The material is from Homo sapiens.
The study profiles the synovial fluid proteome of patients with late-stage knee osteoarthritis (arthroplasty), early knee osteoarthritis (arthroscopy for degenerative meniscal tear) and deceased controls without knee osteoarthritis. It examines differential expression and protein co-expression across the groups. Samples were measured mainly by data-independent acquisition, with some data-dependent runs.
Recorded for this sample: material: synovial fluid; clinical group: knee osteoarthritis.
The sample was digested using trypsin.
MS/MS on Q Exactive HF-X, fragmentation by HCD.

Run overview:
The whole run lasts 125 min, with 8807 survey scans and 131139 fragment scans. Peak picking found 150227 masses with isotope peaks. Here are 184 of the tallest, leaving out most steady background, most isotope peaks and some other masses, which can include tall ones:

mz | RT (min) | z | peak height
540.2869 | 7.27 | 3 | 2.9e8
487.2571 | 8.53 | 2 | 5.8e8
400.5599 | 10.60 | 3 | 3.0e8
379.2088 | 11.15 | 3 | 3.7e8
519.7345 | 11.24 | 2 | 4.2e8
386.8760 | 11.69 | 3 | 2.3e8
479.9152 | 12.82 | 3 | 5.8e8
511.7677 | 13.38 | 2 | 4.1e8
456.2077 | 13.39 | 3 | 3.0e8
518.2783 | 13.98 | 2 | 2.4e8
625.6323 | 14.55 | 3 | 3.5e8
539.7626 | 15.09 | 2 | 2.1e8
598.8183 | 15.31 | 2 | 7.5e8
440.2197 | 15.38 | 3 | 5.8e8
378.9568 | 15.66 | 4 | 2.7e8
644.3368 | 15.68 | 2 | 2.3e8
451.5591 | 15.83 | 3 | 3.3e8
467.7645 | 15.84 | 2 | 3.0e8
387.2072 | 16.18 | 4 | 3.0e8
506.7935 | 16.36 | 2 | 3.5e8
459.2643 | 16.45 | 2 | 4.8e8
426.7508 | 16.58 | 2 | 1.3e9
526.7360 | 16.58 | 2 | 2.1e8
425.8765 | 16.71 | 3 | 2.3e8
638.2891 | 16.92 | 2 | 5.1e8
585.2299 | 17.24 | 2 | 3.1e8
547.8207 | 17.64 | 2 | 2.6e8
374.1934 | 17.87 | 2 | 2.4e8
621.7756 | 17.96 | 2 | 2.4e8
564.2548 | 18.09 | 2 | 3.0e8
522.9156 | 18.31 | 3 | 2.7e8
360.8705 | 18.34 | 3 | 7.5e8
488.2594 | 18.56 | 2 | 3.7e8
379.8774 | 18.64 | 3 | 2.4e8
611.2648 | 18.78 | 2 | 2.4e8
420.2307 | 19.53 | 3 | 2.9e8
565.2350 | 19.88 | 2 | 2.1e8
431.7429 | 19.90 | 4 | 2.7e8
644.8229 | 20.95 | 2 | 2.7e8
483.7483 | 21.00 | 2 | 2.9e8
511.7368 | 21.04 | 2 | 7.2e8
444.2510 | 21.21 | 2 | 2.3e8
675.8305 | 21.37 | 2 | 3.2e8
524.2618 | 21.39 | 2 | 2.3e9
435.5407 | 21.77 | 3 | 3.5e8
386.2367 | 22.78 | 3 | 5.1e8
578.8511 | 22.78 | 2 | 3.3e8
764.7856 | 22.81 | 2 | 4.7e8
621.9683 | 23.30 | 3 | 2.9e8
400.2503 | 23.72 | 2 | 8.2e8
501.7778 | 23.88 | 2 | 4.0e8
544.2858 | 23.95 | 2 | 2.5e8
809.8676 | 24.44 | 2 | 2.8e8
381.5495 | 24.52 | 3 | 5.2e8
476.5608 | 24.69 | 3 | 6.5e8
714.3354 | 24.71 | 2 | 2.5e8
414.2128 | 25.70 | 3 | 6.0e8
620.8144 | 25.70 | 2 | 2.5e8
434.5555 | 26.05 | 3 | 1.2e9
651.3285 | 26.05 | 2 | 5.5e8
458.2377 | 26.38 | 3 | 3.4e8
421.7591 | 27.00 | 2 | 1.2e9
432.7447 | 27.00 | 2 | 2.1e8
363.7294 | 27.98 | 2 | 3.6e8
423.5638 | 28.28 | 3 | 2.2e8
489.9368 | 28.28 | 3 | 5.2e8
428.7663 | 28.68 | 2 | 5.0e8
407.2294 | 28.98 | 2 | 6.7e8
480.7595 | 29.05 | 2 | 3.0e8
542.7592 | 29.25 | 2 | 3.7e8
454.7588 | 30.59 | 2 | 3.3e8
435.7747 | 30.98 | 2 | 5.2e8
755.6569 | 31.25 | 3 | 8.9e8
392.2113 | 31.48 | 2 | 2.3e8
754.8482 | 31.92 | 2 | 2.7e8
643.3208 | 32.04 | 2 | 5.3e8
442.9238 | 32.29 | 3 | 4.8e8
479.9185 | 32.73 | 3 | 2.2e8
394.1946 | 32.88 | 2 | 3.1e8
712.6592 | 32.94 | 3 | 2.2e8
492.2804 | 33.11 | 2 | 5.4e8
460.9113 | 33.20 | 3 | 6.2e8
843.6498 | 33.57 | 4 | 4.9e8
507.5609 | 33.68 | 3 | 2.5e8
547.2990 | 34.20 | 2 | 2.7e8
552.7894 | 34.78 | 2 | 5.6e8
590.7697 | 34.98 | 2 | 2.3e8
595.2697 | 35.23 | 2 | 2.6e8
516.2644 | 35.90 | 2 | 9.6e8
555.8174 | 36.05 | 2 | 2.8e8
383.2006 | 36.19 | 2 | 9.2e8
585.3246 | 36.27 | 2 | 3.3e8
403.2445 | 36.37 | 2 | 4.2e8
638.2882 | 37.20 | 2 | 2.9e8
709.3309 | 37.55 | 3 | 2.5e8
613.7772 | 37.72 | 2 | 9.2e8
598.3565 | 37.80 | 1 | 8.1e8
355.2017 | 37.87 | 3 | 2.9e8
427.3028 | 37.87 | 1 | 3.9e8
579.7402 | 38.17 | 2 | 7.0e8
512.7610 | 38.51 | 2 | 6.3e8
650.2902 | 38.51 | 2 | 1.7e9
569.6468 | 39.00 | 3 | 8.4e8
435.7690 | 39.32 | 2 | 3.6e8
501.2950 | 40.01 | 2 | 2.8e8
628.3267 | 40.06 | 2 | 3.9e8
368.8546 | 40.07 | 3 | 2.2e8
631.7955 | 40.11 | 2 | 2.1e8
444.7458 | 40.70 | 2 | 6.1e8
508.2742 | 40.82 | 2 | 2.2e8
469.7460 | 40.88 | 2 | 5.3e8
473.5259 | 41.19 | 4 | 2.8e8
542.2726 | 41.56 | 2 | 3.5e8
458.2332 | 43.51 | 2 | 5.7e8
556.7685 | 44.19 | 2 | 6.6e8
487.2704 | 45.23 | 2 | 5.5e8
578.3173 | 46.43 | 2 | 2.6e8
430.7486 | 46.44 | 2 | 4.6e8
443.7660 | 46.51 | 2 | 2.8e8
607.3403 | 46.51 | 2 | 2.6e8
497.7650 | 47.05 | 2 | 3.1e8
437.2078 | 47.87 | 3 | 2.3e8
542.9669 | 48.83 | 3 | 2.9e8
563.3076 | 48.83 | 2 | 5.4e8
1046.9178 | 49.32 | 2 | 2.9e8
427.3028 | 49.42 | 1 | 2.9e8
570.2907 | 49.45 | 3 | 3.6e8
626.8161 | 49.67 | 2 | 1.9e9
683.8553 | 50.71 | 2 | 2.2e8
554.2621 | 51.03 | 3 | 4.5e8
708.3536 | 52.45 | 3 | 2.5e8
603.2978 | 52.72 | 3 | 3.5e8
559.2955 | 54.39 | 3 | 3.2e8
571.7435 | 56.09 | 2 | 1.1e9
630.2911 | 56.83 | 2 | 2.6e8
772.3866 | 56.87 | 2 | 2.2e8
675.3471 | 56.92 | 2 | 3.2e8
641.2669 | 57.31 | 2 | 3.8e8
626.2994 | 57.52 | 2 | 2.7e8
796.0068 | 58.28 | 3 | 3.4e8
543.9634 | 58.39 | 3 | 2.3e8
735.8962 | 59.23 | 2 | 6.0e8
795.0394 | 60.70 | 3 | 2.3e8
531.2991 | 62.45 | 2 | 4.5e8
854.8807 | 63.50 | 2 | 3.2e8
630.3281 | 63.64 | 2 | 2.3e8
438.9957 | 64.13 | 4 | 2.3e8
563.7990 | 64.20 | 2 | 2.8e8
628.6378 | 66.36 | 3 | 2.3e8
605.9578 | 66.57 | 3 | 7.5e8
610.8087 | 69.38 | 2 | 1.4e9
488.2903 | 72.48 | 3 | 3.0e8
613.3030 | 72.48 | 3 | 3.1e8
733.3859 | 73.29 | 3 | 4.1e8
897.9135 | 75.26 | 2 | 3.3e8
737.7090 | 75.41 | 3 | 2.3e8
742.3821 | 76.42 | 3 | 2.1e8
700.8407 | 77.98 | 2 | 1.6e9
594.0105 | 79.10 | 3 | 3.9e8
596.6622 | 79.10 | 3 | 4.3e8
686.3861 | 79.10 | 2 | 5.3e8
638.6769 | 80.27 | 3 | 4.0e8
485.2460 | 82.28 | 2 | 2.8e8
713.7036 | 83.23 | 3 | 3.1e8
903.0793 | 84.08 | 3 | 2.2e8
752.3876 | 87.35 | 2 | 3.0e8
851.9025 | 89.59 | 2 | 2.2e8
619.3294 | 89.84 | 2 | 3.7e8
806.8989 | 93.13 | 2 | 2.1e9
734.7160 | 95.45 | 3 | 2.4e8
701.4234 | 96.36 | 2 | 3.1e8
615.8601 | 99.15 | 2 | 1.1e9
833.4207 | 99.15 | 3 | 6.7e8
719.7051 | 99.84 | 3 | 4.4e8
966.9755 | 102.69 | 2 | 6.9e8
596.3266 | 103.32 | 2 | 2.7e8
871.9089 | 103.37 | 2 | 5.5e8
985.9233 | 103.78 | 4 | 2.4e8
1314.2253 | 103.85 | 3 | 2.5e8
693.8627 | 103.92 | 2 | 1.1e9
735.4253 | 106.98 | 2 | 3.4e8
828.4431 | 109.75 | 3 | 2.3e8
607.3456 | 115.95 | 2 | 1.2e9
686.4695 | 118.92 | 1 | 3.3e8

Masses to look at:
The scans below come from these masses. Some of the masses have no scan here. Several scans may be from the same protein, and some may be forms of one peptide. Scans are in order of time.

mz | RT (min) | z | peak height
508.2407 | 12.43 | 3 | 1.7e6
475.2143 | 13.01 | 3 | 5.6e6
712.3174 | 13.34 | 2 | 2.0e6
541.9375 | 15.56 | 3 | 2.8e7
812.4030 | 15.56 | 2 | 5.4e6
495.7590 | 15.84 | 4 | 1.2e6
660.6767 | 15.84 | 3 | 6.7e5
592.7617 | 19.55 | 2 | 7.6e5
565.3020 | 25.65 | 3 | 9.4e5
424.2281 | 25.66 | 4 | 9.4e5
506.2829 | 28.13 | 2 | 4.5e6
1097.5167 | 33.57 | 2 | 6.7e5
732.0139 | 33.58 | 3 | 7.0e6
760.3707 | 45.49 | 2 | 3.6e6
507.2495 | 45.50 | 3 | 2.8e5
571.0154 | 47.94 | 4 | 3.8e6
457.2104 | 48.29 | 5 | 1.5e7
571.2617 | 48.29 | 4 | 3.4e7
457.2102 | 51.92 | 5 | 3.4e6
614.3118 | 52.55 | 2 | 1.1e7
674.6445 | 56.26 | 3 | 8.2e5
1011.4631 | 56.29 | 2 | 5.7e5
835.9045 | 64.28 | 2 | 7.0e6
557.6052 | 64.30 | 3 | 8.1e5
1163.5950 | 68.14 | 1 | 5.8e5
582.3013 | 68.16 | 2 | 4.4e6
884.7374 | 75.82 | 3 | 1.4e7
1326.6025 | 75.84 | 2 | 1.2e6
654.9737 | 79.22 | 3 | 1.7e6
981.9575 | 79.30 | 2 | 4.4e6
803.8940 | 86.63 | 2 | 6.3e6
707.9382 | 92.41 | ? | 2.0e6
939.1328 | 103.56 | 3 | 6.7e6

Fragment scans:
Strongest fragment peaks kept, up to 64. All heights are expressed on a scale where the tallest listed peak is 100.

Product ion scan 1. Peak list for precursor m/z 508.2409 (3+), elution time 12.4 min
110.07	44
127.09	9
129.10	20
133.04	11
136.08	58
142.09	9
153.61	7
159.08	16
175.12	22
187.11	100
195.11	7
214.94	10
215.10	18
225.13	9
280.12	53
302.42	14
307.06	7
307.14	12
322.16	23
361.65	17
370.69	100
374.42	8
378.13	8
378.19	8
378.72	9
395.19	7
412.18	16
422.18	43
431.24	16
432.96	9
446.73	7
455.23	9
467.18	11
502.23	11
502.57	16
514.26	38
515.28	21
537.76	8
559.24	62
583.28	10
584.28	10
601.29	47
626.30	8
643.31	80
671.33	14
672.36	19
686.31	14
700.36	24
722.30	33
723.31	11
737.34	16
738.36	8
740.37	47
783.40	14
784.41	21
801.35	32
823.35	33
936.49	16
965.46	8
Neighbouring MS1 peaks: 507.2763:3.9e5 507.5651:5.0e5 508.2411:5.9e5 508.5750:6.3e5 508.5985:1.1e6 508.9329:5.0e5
Fragment assignments: H immonium = 110.07; b2-NH3++ = 127.09; C(cam) immonium = 133.04; Y immonium = 136.08; y1+ = 175.12; internal SV = 187.11; y4++ = 280.12; y5++ = 361.65; y6++ = 412.18; y3+ = 422.18; precursor-H2O+++ = 502.23; b4+ = 514.26; y4+ = 559.24; b5-H2O+ = 583.28; b5+ = 601.29; b6+ = 700.36; y5+ = 722.30; b7-H2O+ = 783.40; y6+ = 823.35
ID: RLEDSVTYHC[Carbamidomethyl]SR
P(correct): 0.99
From: Complement factor B (CFB, P00751)

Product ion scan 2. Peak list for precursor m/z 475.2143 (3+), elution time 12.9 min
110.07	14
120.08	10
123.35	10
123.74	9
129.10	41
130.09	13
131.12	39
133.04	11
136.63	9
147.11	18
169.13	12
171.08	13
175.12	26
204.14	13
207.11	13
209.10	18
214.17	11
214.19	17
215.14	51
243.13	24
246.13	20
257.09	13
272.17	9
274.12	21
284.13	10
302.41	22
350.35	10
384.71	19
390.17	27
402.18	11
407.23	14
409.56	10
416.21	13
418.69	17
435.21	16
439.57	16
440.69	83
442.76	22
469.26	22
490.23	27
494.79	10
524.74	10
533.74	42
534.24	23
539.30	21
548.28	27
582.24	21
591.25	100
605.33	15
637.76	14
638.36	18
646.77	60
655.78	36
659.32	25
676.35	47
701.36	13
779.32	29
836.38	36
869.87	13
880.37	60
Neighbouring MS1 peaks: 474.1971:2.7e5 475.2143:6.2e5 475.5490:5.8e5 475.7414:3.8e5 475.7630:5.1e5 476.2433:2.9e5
Fragment assignments: H immonium = 110.07; C(cam) immonium = 133.04; y1+ = 175.12; a2+ = 215.14; b2+ = 243.13; y5++ = 390.17; y6++ = 440.69; y7++ = 490.23; y8-H2O++ = 524.74; y8++ = 533.74; y9-H2O++ = 582.24; y9++ = 591.25; y10-H2O++ = 646.77; y10++ = 655.78; y5+ = 779.32; y6+ = 880.37
ID: LEDSVTYH[Carbamidomethyl]C[Carbamidomethyl]SR
P(correct): 0.70
Not ruled out: something else, 0.30
From: Complement factor B (CFB, P00751), if the peptide is right

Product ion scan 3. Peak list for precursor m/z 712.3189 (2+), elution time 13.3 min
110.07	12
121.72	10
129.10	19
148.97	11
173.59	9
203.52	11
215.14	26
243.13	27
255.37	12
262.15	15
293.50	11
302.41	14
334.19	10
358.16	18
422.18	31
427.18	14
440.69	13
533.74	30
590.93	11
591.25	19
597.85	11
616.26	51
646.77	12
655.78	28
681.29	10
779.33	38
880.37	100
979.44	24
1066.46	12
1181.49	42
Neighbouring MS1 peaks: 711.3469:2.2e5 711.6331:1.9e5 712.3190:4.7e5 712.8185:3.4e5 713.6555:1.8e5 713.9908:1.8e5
Fragment assignments: H immonium = 110.07; a2+ = 215.14; b2+ = 243.13; y2+ = 262.15; b3+ = 358.16; y3+ = 422.18; b4-H2O+ = 427.18; y6++ = 440.69; y8++ = 533.74; y9++ = 591.25; y4+ = 616.26; y10-H2O++ = 646.77; y10++ = 655.78; y5+ = 779.33; y6+ = 880.37; y7+ = 979.44; y8+ = 1066.46; y9+ = 1181.49
ID: LEDSVTYH[Carbamidomethyl]C[Carbamidomethyl]SR
P(correct): 0.75
Not ruled out: something else, 0.25
From: Complement factor B (CFB, P00751), if the peptide is right

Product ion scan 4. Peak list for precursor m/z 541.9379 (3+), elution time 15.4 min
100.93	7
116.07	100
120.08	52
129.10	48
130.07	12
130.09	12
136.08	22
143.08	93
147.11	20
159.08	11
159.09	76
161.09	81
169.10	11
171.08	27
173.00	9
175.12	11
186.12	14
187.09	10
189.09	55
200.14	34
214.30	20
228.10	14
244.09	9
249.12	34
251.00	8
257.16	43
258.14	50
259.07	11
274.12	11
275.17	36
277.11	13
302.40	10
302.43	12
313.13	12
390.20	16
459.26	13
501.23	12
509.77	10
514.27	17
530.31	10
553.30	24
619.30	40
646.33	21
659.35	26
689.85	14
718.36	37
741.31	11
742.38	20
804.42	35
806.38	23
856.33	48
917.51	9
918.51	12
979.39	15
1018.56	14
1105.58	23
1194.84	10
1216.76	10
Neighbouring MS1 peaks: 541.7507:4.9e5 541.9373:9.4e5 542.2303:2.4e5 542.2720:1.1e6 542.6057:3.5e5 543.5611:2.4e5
Fragment assignments: y1-H2O+ = 129.10; y1-NH3+ = 130.09; y1+ = 147.11; W immonium = 159.09; a2+ = 161.09; b2-H2O+ = 171.08; y3-NH3++ = 187.09; b2+ = 189.09; b3-H2O+ = 228.10; internal QD = 244.09; y2-H2O+ = 257.16; y2-NH3+ = 258.14; internal SW = 274.12; y2+ = 275.17; y3+ = 390.20; y7++ = 459.26; y4-NH3+ = 501.23; y8++ = 509.77; y9++ = 553.30; y5+ = 619.30; y10++ = 646.33; y11++ = 689.85; y12++ = 718.36; y6+ = 804.42; y7+ = 917.51; y8+ = 1018.56; y9+ = 1105.58
ID: STGSWSTLK[Carbamidomethyl]TQDQK
P(correct): 0.90
From: Complement factor B (CFB, P00751)

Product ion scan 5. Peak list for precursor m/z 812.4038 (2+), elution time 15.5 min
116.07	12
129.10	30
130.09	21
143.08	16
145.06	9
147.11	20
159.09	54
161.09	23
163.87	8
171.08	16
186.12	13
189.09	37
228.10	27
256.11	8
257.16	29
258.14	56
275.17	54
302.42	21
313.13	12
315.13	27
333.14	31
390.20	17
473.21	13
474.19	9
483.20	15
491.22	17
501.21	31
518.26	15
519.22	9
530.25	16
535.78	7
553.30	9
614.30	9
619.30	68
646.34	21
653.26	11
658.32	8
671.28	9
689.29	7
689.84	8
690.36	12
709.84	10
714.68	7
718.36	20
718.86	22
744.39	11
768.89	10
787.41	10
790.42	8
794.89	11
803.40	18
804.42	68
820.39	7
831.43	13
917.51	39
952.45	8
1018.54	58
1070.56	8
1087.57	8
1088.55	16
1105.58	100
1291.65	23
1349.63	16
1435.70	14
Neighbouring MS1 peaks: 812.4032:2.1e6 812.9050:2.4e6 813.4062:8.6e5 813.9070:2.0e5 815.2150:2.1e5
The same neutral mass as scan 4, in a different charge state and at about the same time. Shared peaks include that scan's y5+, y6+, y7+, y8+, y9+, y9++, y10++ and y12++.
Fragment assignments: y1-H2O+ = 129.10; y1-NH3+ = 130.09; internal GS = 145.06; y1+ = 147.11; W immonium = 159.09; a2+ = 161.09; b2-H2O+ = 171.08; b2+ = 189.09; b3-H2O+ = 228.10; y2-H2O+ = 257.16; y2-NH3+ = 258.14; y2+ = 275.17; b4-H2O+ = 315.13; b4+ = 333.14; y3+ = 390.20; a5+ = 491.22; b5-H2O+ = 501.21; y4+ = 518.26; b5+ = 519.22; internal K[Carbamidomethyl]TQD = 530.25; y9++ = 553.30; y5+ = 619.30; y10++ = 646.34; b7-H2O+ = 689.29; y12++ = 718.36; y12++ isotope = 718.86; y13++ = 768.89; precursor-H2O++ = 803.40; y6+ = 804.42; b8+ = 820.39; y7+ = 917.51; y8+ = 1018.54; y9-H2O+ = 1087.57; b10-H2O+ = 1088.55; y9+ = 1105.58; b12+ = 1349.63; y12+ = 1435.70
ID: STGSWSTLK[Carbamidomethyl]TQDQK
P(correct): 0.90
From: Complement factor B (CFB, P00751)

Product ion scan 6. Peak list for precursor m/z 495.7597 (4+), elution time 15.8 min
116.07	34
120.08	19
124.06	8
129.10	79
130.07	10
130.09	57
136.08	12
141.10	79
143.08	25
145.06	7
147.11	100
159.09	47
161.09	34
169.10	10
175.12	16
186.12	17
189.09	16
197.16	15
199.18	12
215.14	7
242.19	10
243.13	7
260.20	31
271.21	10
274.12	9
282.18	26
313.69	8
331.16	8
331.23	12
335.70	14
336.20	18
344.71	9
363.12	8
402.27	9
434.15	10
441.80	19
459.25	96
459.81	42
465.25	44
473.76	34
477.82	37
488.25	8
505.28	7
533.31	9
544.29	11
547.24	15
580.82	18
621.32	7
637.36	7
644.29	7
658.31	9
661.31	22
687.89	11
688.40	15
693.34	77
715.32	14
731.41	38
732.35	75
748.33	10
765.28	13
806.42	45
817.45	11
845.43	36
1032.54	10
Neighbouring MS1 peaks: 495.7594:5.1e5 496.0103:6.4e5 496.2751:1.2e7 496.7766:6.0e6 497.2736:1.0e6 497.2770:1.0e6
Relative to scan 4, this peptide measures about 356.22 Da heavier. Shared peaks include scan 4's b2+. Shifted by that mass, divided by the ion's charge: that scan's y7++ to 637.36 (y10++ here), y8++ to 687.89 (y11++ here), y9++ to 731.41 (y12++ here).
Fragment assignments: W immonium = 159.09; a2+ = 161.09; y1+ = 175.12; b2+ = 189.09; y5-H2O++ = 335.70; y5-NH3++ = 336.20; y5++ = 344.71; y9++ = 580.82; y10++ = 637.36; y11++ = 687.89; y5+ = 688.40; y12++ = 731.41; y8+ = 1032.54
ID: STGSWSTLKTQDQK[Carbamidomethyl]TVR
P(correct): 0.70
Not ruled out: something else, 0.30
From: Complement factor B (CFB, P00751), if the peptide is right

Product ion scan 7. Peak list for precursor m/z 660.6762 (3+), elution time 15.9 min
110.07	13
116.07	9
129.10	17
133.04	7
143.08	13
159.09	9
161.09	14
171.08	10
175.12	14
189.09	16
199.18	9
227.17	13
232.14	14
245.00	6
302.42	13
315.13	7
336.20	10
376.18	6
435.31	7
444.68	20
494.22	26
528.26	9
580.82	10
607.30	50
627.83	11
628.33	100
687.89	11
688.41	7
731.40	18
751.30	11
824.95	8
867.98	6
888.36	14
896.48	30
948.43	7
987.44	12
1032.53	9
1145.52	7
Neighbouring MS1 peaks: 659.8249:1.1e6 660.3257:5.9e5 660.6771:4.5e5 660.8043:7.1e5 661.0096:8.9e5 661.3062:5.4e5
Fragment assignments: W immonium = 159.09; a2+ = 161.09; b2-H2O+ = 171.08; y1+ = 175.12; b2+ = 189.09; b4-H2O+ = 315.13; y5-NH3++ = 336.20; y9++ = 580.82; y11++ = 687.89; y5+ = 688.41; y12++ = 731.40; y15++ = 896.48; y8+ = 1032.53
ID: STGSWSTLKTQDQK[Carbamidomethyl]TVR
P(correct): 0.35
Not ruled out: something else, 0.65
From: Complement factor B (CFB, P00751), if the peptide is right

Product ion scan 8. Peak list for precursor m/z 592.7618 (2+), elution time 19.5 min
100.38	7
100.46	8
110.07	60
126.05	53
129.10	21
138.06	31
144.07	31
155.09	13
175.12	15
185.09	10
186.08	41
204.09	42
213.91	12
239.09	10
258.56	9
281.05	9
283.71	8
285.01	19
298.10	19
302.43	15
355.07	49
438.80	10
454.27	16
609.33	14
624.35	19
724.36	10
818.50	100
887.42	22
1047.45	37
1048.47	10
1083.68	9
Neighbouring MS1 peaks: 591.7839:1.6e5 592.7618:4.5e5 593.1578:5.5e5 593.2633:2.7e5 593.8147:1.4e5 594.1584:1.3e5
Fragment assignments: H immonium = 110.07; y1+ = 175.12; b2+ = 298.10; y5+ = 609.33; y6+ = 724.36; y7+ = 887.42; y8+ = 1047.45
ID: HC[Carbamidomethyl]YDGYTLR
P(correct): 0.99
From: Complement factor B (CFB, P00751)

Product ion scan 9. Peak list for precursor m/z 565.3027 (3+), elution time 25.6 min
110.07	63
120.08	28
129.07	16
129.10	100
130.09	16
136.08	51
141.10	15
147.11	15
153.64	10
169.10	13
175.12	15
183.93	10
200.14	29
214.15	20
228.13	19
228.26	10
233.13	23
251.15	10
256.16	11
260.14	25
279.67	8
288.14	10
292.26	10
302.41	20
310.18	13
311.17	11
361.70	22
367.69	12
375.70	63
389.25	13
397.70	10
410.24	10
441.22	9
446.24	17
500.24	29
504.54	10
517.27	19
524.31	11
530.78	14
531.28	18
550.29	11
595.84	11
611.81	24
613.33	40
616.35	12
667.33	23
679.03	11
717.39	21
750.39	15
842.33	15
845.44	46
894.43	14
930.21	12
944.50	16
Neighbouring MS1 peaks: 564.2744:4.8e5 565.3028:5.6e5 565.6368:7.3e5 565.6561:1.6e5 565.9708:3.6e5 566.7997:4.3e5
Fragment assignments: H immonium = 110.07; b2-NH3++ = 120.08; y1+ = 175.12; internal VGA = 228.13; b6++ = 375.70; y4+ = 446.24; b4+ = 500.24; y5+ = 517.27; b10-H2O++ = 530.78; b10-NH3++ = 531.28; b5+ = 613.33; y6+ = 616.35; y7+ = 717.39; b6+ = 750.39; y9+ = 845.44
ID: RVEDLHVGATVAPSSR
P(correct): 0.98
From: Plasma serine protease inhibitor (SERPINA5, P05154)

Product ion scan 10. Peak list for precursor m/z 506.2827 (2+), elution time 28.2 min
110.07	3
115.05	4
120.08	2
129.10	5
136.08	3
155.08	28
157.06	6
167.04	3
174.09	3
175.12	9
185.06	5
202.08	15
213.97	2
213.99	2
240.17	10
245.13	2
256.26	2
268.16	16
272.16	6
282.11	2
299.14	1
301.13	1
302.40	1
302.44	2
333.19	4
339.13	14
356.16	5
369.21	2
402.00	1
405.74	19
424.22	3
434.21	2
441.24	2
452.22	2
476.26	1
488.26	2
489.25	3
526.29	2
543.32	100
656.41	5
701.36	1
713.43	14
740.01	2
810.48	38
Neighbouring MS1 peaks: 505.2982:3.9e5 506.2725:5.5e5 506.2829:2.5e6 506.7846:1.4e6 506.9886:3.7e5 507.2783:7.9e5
Fragment assignments: internal PG = 155.08; a2+ = 174.09; y1+ = 175.12; b2-NH3+ = 185.06; b2+ = 202.08; internal PGI = 268.16; y5++ = 272.16; b3-NH3+ = 282.11; b3+ = 299.14; y3+ = 333.19; b4-NH3+ = 339.13; b4+ = 356.16; internal PIGT = 369.21; y8++ = 405.74; b5-NH3+ = 452.22; y5-NH3+ = 526.29; y5+ = 543.32; y6+ = 656.41; y7+ = 713.43; y8+ = 810.48
ID: SNPGIPIGTR
P(correct): 0.99
From: Complement factor B (CFB, P00751)

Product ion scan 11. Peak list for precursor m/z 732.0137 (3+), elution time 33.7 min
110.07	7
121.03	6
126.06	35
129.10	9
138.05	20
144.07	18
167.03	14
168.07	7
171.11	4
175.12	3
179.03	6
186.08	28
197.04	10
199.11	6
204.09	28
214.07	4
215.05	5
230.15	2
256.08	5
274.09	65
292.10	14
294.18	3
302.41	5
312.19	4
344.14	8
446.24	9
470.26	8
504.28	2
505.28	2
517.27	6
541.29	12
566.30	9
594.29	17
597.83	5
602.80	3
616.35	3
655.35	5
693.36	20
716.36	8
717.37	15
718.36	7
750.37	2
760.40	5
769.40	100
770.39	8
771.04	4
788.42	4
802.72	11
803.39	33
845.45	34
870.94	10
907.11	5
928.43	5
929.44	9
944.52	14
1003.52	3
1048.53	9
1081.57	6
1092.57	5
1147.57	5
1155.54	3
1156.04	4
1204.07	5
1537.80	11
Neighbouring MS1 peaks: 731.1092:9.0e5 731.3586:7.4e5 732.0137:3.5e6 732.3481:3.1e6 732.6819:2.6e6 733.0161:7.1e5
Fragment assignments: H immonium = 110.07; HexNAc fragment oxonium = 138.05; HexNAc fragment oxonium = 144.07; HexNAc-2H2O oxonium = 168.07; internal VA = 171.11; y1+ = 175.12; HexNAc-H2O oxonium = 186.08; HexNAc oxonium = 204.09; NeuAc-H2O oxonium = 274.09; NeuAc oxonium = 292.10; b3+ = 344.14; y4+ = 446.24; y5+ = 517.27; y11++ = 541.29; a5+ = 566.30; b5+ = 594.29; y12++ = 597.83; y6+ = 616.35; y13++ = 655.35; b6+ = 693.36; b7+ = 750.37; Y0++ = 769.40; y8+ = 788.42; y9+ = 845.45; Y1++ = 870.94; y10+ = 944.52; b10-H2O+ = 1003.52; y11+ = 1081.57; b11+ = 1092.57; Y0+ = 1537.80
ID: VEDLHVGATVAPSSR + O-linked sugar of composition HexNAc1Hex1NeuAc1 (+656.228 Da) (site open)
P(correct): 0.90
From: Plasma serine protease inhibitor (SERPINA5, P05154)

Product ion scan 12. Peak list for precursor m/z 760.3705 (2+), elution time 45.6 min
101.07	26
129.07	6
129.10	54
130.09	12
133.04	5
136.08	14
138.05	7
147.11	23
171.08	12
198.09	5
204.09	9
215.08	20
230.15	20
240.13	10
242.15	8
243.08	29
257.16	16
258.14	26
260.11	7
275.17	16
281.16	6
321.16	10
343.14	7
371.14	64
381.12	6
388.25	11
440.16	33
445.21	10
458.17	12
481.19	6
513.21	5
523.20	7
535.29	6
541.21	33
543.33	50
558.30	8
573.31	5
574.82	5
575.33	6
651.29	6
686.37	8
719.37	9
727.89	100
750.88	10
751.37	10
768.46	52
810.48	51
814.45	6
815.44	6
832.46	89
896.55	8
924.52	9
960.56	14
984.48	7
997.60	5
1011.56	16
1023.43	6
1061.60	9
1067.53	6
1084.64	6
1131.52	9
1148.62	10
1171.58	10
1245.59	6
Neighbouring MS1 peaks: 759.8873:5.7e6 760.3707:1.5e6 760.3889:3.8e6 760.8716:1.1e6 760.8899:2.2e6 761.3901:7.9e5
Fragment assignments: a2+ = 101.07; b2+ = 129.07; C(cam) immonium = 133.04; Y immonium = 136.08; y5+ = 543.33; precursor-H2O++ = 751.37; y8+ = 810.48; y9+ = 924.52; y10+ = 1011.56; y11+ = 1171.58
ID: GAGYC[Carbamidomethyl]SNPGIPIGTR
P(correct): 0.90
From: Complement factor B (CFB, P00751)

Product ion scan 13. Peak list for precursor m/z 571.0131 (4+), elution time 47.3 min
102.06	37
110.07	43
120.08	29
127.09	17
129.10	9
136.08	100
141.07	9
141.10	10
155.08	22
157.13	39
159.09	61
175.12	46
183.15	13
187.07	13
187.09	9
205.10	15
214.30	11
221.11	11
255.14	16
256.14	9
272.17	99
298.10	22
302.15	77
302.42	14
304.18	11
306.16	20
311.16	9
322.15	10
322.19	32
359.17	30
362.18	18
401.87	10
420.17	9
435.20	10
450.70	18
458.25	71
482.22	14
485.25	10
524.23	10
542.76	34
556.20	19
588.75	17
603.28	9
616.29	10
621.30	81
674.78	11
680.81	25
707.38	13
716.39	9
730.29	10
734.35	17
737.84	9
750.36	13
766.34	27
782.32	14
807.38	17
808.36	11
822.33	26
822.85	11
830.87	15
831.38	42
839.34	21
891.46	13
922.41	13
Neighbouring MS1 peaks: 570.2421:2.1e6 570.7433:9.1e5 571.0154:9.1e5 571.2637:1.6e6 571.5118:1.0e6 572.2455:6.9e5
Fragment assignments: E immonium = 102.06; H immonium = 110.07; F immonium = 120.08; Y immonium = 136.08; a2+ = 157.13; W immonium = 159.09; y1+ = 175.12; internal GE = 187.07; y3-NH3++ = 221.11; y2-NH3+ = 255.14; y2+ = 272.17; internal HC[Carbamidomethyl] = 298.10; b3-H2O+ = 304.18; y4++ = 311.16; b3+ = 322.19; b9+++ = 362.18; y3+ = 458.25; b4+ = 482.22; b8++ = 485.25; b9++ = 542.76; b10++ = 616.29; b11++ = 680.81; b12++ = 737.84; y5+ = 750.36; b13++ = 766.34; y6+ = 807.38; b14++ = 830.87
ID: AIHC[Carbamidomethyl]PRPHDFENGEYWPR
P(correct): 0.99
From: Complement factor B (CFB, P00751)

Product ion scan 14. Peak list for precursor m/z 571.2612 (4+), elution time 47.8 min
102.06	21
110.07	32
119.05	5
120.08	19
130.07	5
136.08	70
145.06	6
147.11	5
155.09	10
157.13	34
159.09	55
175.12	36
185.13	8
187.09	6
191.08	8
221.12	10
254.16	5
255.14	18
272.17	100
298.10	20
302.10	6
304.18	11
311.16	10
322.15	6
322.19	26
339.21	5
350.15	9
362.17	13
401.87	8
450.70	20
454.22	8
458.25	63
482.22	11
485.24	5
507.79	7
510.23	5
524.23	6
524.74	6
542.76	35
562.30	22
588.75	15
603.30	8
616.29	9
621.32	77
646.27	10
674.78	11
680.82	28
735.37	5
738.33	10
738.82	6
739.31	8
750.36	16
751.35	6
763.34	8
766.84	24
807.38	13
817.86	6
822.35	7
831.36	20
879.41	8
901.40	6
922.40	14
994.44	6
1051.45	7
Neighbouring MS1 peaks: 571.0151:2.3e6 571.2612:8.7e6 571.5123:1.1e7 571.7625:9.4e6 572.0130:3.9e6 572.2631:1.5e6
Relative to scan 13, this peptide measures about 0.99 Da heavier. The peaks in common include that scan's b10++, b11++, y1+, y2+, y3+, y4++, y5+ and y6+. Moved by the same mass, divided by the ion's charge: that scan's b12++ to 738.33, b13++ to 766.84, b14++ to 831.36.
Fragment assignments: E immonium = 102.06; H immonium = 110.07; F immonium = 120.08; Y immonium = 136.08; a2+ = 157.13; W immonium = 159.09; y1+ = 175.12; b2+ = 185.13; y3-NH3++ = 221.12; y2-H2O+ = 254.16; y2-NH3+ = 255.14; y2+ = 272.17; internal HC[Carbamidomethyl] = 298.10; internal EN[Deamidated]G = 302.10; b3-H2O+ = 304.18; y4++ = 311.16; internal YW-CO = 322.15; b3+ = 322.19; internal YW = 350.15; b9+++ = 362.17; a4+ = 454.22; y3+ = 458.25; b4+ = 482.22; b8++ = 485.24; b9++ = 542.76; internal PRPHD = 603.30; b10++ = 616.29; y4+ = 621.32; b11++ = 680.82; b6+ = 735.37; b12++ = 738.33; y5+ = 750.36; b13++ = 766.84; y6+ = 807.38; b14-H2O++ = 822.35; b14++ = 831.36; y7+ = 922.40; y8+ = 1051.45
ID: AIHC[Carbamidomethyl]PRPHDFEN[Deamidated]GEYWPR
P(correct): 0.99
From: Complement factor B (CFB, P00751)

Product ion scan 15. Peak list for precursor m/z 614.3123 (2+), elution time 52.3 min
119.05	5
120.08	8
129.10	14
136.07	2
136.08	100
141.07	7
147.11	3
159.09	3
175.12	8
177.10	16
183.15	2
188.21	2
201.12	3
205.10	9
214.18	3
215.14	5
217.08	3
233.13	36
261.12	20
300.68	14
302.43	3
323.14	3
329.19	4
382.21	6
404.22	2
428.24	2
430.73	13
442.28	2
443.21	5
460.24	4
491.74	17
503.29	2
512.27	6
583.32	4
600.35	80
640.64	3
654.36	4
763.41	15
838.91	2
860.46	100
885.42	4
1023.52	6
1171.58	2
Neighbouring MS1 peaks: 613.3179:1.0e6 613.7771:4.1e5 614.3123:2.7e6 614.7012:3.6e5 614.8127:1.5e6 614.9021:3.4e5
Fragment assignments: F immonium = 120.08; Y immonium = 136.08; y1+ = 175.12; a2+ = 177.10; b2+ = 205.10; internal YP-CO = 233.13; internal YP = 261.12; y5++ = 300.68; y6++ = 382.21; y3+ = 404.22; y7++ = 430.73; y4+ = 503.29; y8++ = 512.27; y5-NH3+ = 583.32; y5+ = 600.35; y6+ = 763.41; y7+ = 860.46; y8+ = 1023.52
ID: GFYPYPVQTR
P(correct): 0.99
From: Complement factor B (CFB, P00751)

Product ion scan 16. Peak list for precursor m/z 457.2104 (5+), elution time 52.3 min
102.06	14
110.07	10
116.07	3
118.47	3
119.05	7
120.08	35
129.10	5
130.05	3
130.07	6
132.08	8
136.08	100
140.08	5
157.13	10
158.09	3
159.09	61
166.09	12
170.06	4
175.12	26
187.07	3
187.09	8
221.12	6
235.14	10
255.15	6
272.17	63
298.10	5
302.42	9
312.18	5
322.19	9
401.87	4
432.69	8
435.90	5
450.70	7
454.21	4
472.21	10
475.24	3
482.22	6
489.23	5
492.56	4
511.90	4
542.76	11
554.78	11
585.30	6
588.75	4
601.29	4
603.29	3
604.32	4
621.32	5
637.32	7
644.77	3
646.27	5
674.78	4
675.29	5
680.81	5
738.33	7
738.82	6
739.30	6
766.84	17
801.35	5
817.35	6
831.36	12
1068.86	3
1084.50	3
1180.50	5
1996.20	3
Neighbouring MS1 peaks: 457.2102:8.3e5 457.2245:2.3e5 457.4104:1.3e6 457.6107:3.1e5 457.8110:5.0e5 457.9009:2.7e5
Same neutral mass as scan 14, in a different charge state, but 5 min later. Shared peaks include scan 14's b9++, b11++, b12++, b13++, b14++, y1+, y2+ and y4+.
Fragment assignments: E immonium = 102.06; H immonium = 110.07; F immonium = 120.08; Y immonium = 136.08; a2+ = 157.13; y1-NH3+ = 158.09; W immonium = 159.09; y1+ = 175.12; internal GE = 187.07; y3-NH3++ = 221.12; y2-NH3+ = 255.15; y2+ = 272.17; internal HC[Carbamidomethyl] = 298.10; b3+ = 322.19; b11+++ = 454.21; b4+ = 482.22; b12+++ = 492.56; b9++ = 542.76; y4+ = 621.32; b11++ = 680.81; b12++ = 738.33; b13++ = 766.84; b14++ = 831.36; y9-H2O+ = 1180.50
ID: AIHC[Carbamidomethyl]PRPHDFEN[Deamidated]GEYWPR
P(correct): 0.98
From: Complement factor B (CFB, P00751)

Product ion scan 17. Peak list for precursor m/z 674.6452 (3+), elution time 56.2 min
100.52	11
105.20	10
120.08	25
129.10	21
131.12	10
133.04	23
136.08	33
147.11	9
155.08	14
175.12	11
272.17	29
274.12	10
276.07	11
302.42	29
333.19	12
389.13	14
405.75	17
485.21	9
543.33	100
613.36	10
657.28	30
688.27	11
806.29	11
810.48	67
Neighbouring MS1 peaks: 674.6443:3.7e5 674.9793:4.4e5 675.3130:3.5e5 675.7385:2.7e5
Relative to scan 10, this peptide measures about 1010.36 Da heavier. The peaks in common include scan 10's y1+, y3+, y5+, y5++, y8+ and y8++.
Fragment assignments: C(cam) immonium = 133.04; Y immonium = 136.08; internal PG = 155.08; y1+ = 175.12; y5++ = 272.17; b2+ = 274.12; internal C[Carbamidomethyl]D = 276.07; y3+ = 333.19; y8++ = 405.75; y5+ = 543.33; b7+ = 688.27; y8+ = 810.48
ID: IC[Carbamidomethyl]DNGAGYC[Carbamidomethyl]SNPGIPIGTR
P(correct): 0.90
From: Complement factor B (CFB, P00751)

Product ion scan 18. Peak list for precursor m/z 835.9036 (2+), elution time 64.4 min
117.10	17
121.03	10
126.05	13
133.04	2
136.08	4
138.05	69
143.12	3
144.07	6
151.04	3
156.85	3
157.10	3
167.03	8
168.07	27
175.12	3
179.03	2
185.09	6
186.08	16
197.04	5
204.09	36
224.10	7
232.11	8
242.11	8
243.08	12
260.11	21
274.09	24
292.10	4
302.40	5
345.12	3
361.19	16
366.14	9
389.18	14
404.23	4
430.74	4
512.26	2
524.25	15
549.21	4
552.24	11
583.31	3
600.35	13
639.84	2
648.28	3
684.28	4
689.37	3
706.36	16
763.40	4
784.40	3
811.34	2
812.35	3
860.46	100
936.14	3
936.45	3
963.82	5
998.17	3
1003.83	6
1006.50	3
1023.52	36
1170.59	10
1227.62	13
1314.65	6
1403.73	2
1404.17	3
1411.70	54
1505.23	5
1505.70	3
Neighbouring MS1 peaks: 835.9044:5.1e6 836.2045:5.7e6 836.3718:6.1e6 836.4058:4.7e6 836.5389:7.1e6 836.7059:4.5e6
Relative to scan 15, this peptide measures about 443.18 Da heavier. Recurring here: scan 15's y1+, y3+, y5+, y6+, y7+, y7++, y8+ and y8++. Moved by the same mass: that scan's b2+ to 648.28 (b6+ here).
Fragment assignments: C(cam) immonium = 133.04; Y immonium = 136.08; internal PS-CO = 157.10; y1+ = 175.12; internal PS = 185.09; internal PSG-H2O = 224.10; a2+ = 232.11; internal PSG = 242.11; b2+ = 260.11; internal C[Carbamidomethyl]PS = 345.12; internal PSGF = 389.18; y3+ = 404.23; y7++ = 430.74; y8++ = 512.26; internal PSGFY = 552.24; y5-NH3+ = 583.31; y5+ = 600.35; b6+ = 648.28; y12++ = 706.36; y6+ = 763.40; b7+ = 811.34; y7+ = 860.46; y8-NH3+ = 1006.50; y8+ = 1023.52; y9+ = 1170.59; y10+ = 1227.62; y11+ = 1314.65; y12+ = 1411.70
ID: VC[Carbamidomethyl]PSGFYPYPVQTR
P(correct): 0.99
From: Complement factor B (CFB, P00751)

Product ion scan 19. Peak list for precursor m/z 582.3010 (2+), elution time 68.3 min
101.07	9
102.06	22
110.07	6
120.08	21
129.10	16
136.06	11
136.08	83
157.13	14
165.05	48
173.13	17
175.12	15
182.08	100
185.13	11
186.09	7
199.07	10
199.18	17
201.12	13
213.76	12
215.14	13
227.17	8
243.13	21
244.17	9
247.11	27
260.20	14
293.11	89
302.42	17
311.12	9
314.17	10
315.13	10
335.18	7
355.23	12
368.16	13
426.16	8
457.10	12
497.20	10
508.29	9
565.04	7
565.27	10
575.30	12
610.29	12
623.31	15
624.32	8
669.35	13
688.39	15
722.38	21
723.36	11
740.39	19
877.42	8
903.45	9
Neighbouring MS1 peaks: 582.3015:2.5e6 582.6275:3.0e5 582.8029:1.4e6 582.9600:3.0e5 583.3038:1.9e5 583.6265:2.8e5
Fragment assignments: Q immonium = 101.07; E immonium = 102.06; Y immonium = 136.08; internal AL-CO = 157.13; y1+ = 182.08; internal AL = 185.13; internal GQ = 186.09; a2+ = 199.18; internal LE-CO = 215.14; b2+ = 227.17; internal LE = 243.13; y2-H2O+ = 293.11; y2+ = 311.12; internal ALE = 314.17; b3+ = 355.23; b6+ = 669.35; b7-H2O+ = 722.38; b7-NH3+ = 723.36; b7+ = 740.39
ID: LLQEGQALEY
P(correct): 0.99
From: Complement factor B (CFB, P00751)

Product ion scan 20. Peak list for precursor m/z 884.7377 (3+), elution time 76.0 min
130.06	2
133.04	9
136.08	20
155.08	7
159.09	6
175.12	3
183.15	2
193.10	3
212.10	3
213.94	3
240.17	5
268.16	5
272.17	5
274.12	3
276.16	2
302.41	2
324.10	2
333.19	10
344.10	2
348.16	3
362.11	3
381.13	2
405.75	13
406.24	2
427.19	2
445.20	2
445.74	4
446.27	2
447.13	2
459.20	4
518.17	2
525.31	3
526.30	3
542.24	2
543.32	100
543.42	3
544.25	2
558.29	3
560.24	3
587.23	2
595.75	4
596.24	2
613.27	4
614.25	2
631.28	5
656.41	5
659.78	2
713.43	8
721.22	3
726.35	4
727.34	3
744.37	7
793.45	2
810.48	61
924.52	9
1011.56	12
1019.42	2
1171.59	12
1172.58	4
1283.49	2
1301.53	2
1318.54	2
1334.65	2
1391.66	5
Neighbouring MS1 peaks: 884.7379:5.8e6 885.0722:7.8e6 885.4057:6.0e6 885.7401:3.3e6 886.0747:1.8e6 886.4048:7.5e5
Relative to scan 17, this peptide measures about 630.28 Da heavier. The peaks in common include scan 17's y1+, y3+, y5+, y5++, y8+ and y8++. Moved by the same mass: scan 17's b7+ to 1318.54 (b13+ here).
Fragment assignments: C(cam) immonium = 133.04; Y immonium = 136.08; internal PG = 155.08; W immonium = 159.09; y1+ = 175.12; internal NP = 212.10; internal PGI = 268.16; y5++ = 272.17; b2+ = 274.12; y2+ = 276.16; internal YC[Carbamidomethyl] = 324.10; y3+ = 333.19; internal C[Carbamidomethyl]SN-H2O = 344.10; internal C[Carbamidomethyl]SN = 362.11; y8++ = 405.75; y4+ = 446.27; internal C[Carbamidomethyl]DNG = 447.13; b4+ = 459.20; y5-H2O+ = 525.31; y5-NH3+ = 526.30; b5-H2O+ = 542.24; y5+ = 543.32; b5+ = 560.24; b6-H2O+ = 613.27; b6-NH3+ = 614.25; b6+ = 631.28; y6+ = 656.41; y7+ = 713.43; b7-H2O+ = 726.35; b7-NH3+ = 727.34; b7+ = 744.37; y8-NH3+ = 793.45; y8+ = 810.48; y9+ = 924.52; y10+ = 1011.56; b9+ = 1019.42; y11+ = 1171.59; b13-NH3+ = 1301.53; b13+ = 1318.54; y12+ = 1334.65; y13+ = 1391.66
ID: WSGQTAIC[Carbamidomethyl]DNGAGYC[Carbamidomethyl]SNPGIPIGTR
P(correct): 0.99
From: Complement factor B (CFB, P00751)

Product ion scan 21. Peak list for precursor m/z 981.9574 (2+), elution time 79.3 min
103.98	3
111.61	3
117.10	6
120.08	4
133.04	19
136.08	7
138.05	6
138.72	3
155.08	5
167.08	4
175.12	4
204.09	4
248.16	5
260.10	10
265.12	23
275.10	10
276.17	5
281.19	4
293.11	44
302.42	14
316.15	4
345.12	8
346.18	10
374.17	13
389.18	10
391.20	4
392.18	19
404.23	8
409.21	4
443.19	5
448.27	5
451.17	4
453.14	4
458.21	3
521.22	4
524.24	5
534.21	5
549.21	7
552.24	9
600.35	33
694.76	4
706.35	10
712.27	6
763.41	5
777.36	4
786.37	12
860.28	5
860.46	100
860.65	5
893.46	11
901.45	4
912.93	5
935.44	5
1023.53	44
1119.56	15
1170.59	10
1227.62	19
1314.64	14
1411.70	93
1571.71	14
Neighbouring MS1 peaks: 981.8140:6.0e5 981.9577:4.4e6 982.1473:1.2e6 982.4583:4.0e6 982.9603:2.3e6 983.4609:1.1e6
Compared with scan 18, the neutral mass is about 292.11 Da heavier. Recurring here: that scan's y6+, y7+, y8+, y9+, y10+, y11+, y12+ and y12++.
Fragment assignments: F immonium = 120.08; C(cam) immonium = 133.04; Y immonium = 136.08; y1+ = 175.12; internal VC[Carbamidomethyl] = 260.10; a2+ = 265.12; b2-H2O+ = 275.10; y2+ = 276.17; b2+ = 293.11; b3-H2O+ = 374.17; internal PSGF = 389.18; b3+ = 392.18; y3+ = 404.23; b4-H2O+ = 534.21; y5+ = 600.35; y12++ = 706.35; y6+ = 763.41; y13-H2O++ = 777.36; y13++ = 786.37; y7+ = 860.46; y8+ = 1023.53; y9+ = 1170.59; y10+ = 1227.62; y11+ = 1314.64; y12+ = 1411.70; y13+ = 1571.71
ID: EYVC[Carbamidomethyl]PSGFYPYPVQTR
P(correct): 0.99
From: Complement factor B (CFB, P00751)

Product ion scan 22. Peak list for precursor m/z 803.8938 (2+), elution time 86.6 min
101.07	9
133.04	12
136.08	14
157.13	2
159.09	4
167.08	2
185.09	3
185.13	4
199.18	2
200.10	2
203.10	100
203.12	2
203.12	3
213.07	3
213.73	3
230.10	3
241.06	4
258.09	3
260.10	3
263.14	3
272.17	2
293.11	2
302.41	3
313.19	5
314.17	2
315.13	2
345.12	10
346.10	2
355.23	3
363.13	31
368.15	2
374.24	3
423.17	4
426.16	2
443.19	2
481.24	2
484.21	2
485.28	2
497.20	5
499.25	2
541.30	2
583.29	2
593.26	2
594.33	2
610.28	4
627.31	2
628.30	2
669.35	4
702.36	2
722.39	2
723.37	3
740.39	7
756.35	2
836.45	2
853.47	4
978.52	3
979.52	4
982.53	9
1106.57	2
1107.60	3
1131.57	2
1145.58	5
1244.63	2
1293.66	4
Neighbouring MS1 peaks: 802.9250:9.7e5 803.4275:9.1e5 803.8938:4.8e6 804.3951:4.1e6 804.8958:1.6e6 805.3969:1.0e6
Relative to scan 19, the neutral mass is about 443.19 Da heavier. Shared peaks include scan 19's b3+, b6+ and b7+.
Fragment assignments: Q immonium = 101.07; C(cam) immonium = 133.04; Y immonium = 136.08; internal AL-CO = 157.13; y2-H2O+ = 185.09; internal AL = 185.13; a2+ = 199.18; internal QA = 200.10; y2+ = 203.10; internal C[Carbamidomethyl]P-CO = 230.10; internal C[Carbamidomethyl]P = 258.09; internal VC[Carbamidomethyl] = 260.10; internal YV = 263.14; internal EY = 293.11; internal QAL = 313.19; internal ALE = 314.17; internal QEG = 315.13; y3-H2O+ = 345.12; b3+ = 355.23; y3+ = 363.13; internal YVC[Carbamidomethyl] = 423.17; internal QEGQ = 443.19; b5+ = 541.30; b6+ = 669.35; b7-H2O+ = 722.39; b7-NH3+ = 723.37; b7+ = 740.39; b8-NH3+ = 836.45; b8+ = 853.47; b9+ = 982.53; b10+ = 1145.58
ID: LLQEGQALEYVC[Carbamidomethyl]PS
P(correct): 0.99
From: Complement factor B (CFB, P00751)

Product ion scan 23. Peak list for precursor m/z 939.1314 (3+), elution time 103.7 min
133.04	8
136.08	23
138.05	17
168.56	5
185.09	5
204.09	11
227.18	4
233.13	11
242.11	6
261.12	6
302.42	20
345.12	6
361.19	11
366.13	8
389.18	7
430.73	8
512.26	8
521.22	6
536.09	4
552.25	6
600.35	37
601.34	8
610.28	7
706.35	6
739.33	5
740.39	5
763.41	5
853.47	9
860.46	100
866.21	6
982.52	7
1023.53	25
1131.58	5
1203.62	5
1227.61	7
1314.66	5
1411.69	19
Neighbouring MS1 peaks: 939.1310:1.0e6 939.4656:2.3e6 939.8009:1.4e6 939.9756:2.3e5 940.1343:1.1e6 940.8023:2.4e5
Against scan 21, the neutral mass is about 852.47 Da heavier. Shared peaks include that scan's y5+, y6+, y7+, y8+, y10+, y11+, y12+ and y12++.
Fragment assignments: C(cam) immonium = 133.04; Y immonium = 136.08; internal PS = 185.09; b2+ = 227.18; internal YP-CO = 233.13; internal PSG = 242.11; internal YP = 261.12; internal C[Carbamidomethyl]PS = 345.12; internal PSGF = 389.18; y7++ = 430.73; y8++ = 512.26; internal PSGFY = 552.25; y5+ = 600.35; y12++ = 706.35; b7+ = 740.39; y6+ = 763.41; b8+ = 853.47; y7+ = 860.46; b9+ = 982.52; y8+ = 1023.53; y10+ = 1227.61; y11+ = 1314.66; y12+ = 1411.69
ID: LLQEGQALEYVC[Carbamidomethyl]PSGFYPYPVQTR
P(correct): 0.90
From: Complement factor B (CFB, P00751)

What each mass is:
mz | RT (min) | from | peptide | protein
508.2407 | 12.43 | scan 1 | RLEDSVTYHC[Carbamidomethyl]SR | CFB
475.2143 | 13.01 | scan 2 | LEDSVTYH[Carbamidomethyl]C[Carbamidomethyl]SR (uncertain) | CFB, if the peptide is right
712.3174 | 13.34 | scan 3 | LEDSVTYH[Carbamidomethyl]C[Carbamidomethyl]SR (uncertain) | CFB, if the peptide is right
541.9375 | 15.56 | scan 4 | STGSWSTLK[Carbamidomethyl]TQDQK | CFB
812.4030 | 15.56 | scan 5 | STGSWSTLK[Carbamidomethyl]TQDQK | CFB
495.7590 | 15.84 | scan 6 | STGSWSTLKTQDQK[Carbamidomethyl]TVR (uncertain) | CFB, if the peptide is right
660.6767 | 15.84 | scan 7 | STGSWSTLKTQDQK[Carbamidomethyl]TVR (only a guess) | CFB, if the peptide is right
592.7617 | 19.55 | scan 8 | HC[Carbamidomethyl]YDGYTLR | CFB
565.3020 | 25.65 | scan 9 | RVEDLHVGATVAPSSR | SERPINA5
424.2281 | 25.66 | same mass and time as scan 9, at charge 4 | RVEDLHVGATVAPSSR | SERPINA5
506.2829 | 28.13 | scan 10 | SNPGIPIGTR | CFB
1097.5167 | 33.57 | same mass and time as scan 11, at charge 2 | VEDLHVGATVAPSSR plus O-linked sugar of composition HexNAc1Hex1NeuAc1 (+656.228 Da), site not determined | SERPINA5
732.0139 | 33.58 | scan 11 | VEDLHVGATVAPSSR with O-linked sugar of composition HexNAc1Hex1NeuAc1 (+656.228 Da); the site is not settled | SERPINA5
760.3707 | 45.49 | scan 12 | GAGYC[Carbamidomethyl]SNPGIPIGTR | CFB
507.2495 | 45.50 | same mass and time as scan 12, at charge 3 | GAGYC[Carbamidomethyl]SNPGIPIGTR | CFB
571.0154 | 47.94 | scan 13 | AIHC[Carbamidomethyl]PRPHDFENGEYWPR | CFB
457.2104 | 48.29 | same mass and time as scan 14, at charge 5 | AIHC[Carbamidomethyl]PRPHDFEN[Deamidated]GEYWPR | CFB
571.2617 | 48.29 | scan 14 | AIHC[Carbamidomethyl]PRPHDFEN[Deamidated]GEYWPR | CFB
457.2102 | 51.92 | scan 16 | AIHC[Carbamidomethyl]PRPHDFEN[Deamidated]GEYWPR | CFB
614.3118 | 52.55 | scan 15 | GFYPYPVQTR | CFB
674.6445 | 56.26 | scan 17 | IC[Carbamidomethyl]DNGAGYC[Carbamidomethyl]SNPGIPIGTR | CFB
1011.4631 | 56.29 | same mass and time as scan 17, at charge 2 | IC[Carbamidomethyl]DNGAGYC[Carbamidomethyl]SNPGIPIGTR | CFB
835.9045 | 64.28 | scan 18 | VC[Carbamidomethyl]PSGFYPYPVQTR | CFB
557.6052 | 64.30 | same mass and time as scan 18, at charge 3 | VC[Carbamidomethyl]PSGFYPYPVQTR | CFB
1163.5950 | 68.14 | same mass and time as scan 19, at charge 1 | LLQEGQALEY | CFB
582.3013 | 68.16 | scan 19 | LLQEGQALEY | CFB
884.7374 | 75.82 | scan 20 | WSGQTAIC[Carbamidomethyl]DNGAGYC[Carbamidomethyl]SNPGIPIGTR | CFB
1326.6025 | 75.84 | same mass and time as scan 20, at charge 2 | WSGQTAIC[Carbamidomethyl]DNGAGYC[Carbamidomethyl]SNPGIPIGTR | CFB
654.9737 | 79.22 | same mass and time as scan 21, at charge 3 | EYVC[Carbamidomethyl]PSGFYPYPVQTR | CFB
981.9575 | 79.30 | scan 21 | EYVC[Carbamidomethyl]PSGFYPYPVQTR | CFB
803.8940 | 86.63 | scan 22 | LLQEGQALEYVC[Carbamidomethyl]PS | CFB
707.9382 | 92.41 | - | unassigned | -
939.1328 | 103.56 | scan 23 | LLQEGQALEYVC[Carbamidomethyl]PSGFYPYPVQTR | CFB

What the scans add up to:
- Scans 1, 4, 5, 8, 10, 12, 13, 14, 15, 16, 17, 18, 19, 20, 21, 22 and 23: 14 peptides of Complement factor B (CFB, P00751). These scans cover residues 51-74, 78-91, 100-117, 130-138, 151-175 and 182-193 of its 764 residues. Scans 2, 3, 6 and 7 may belong here too.
- Scans 9 and 11: 2 peptides of Plasma serine protease inhibitor (SERPINA5, P05154). These scans cover residues 30-45 of its 406 residues.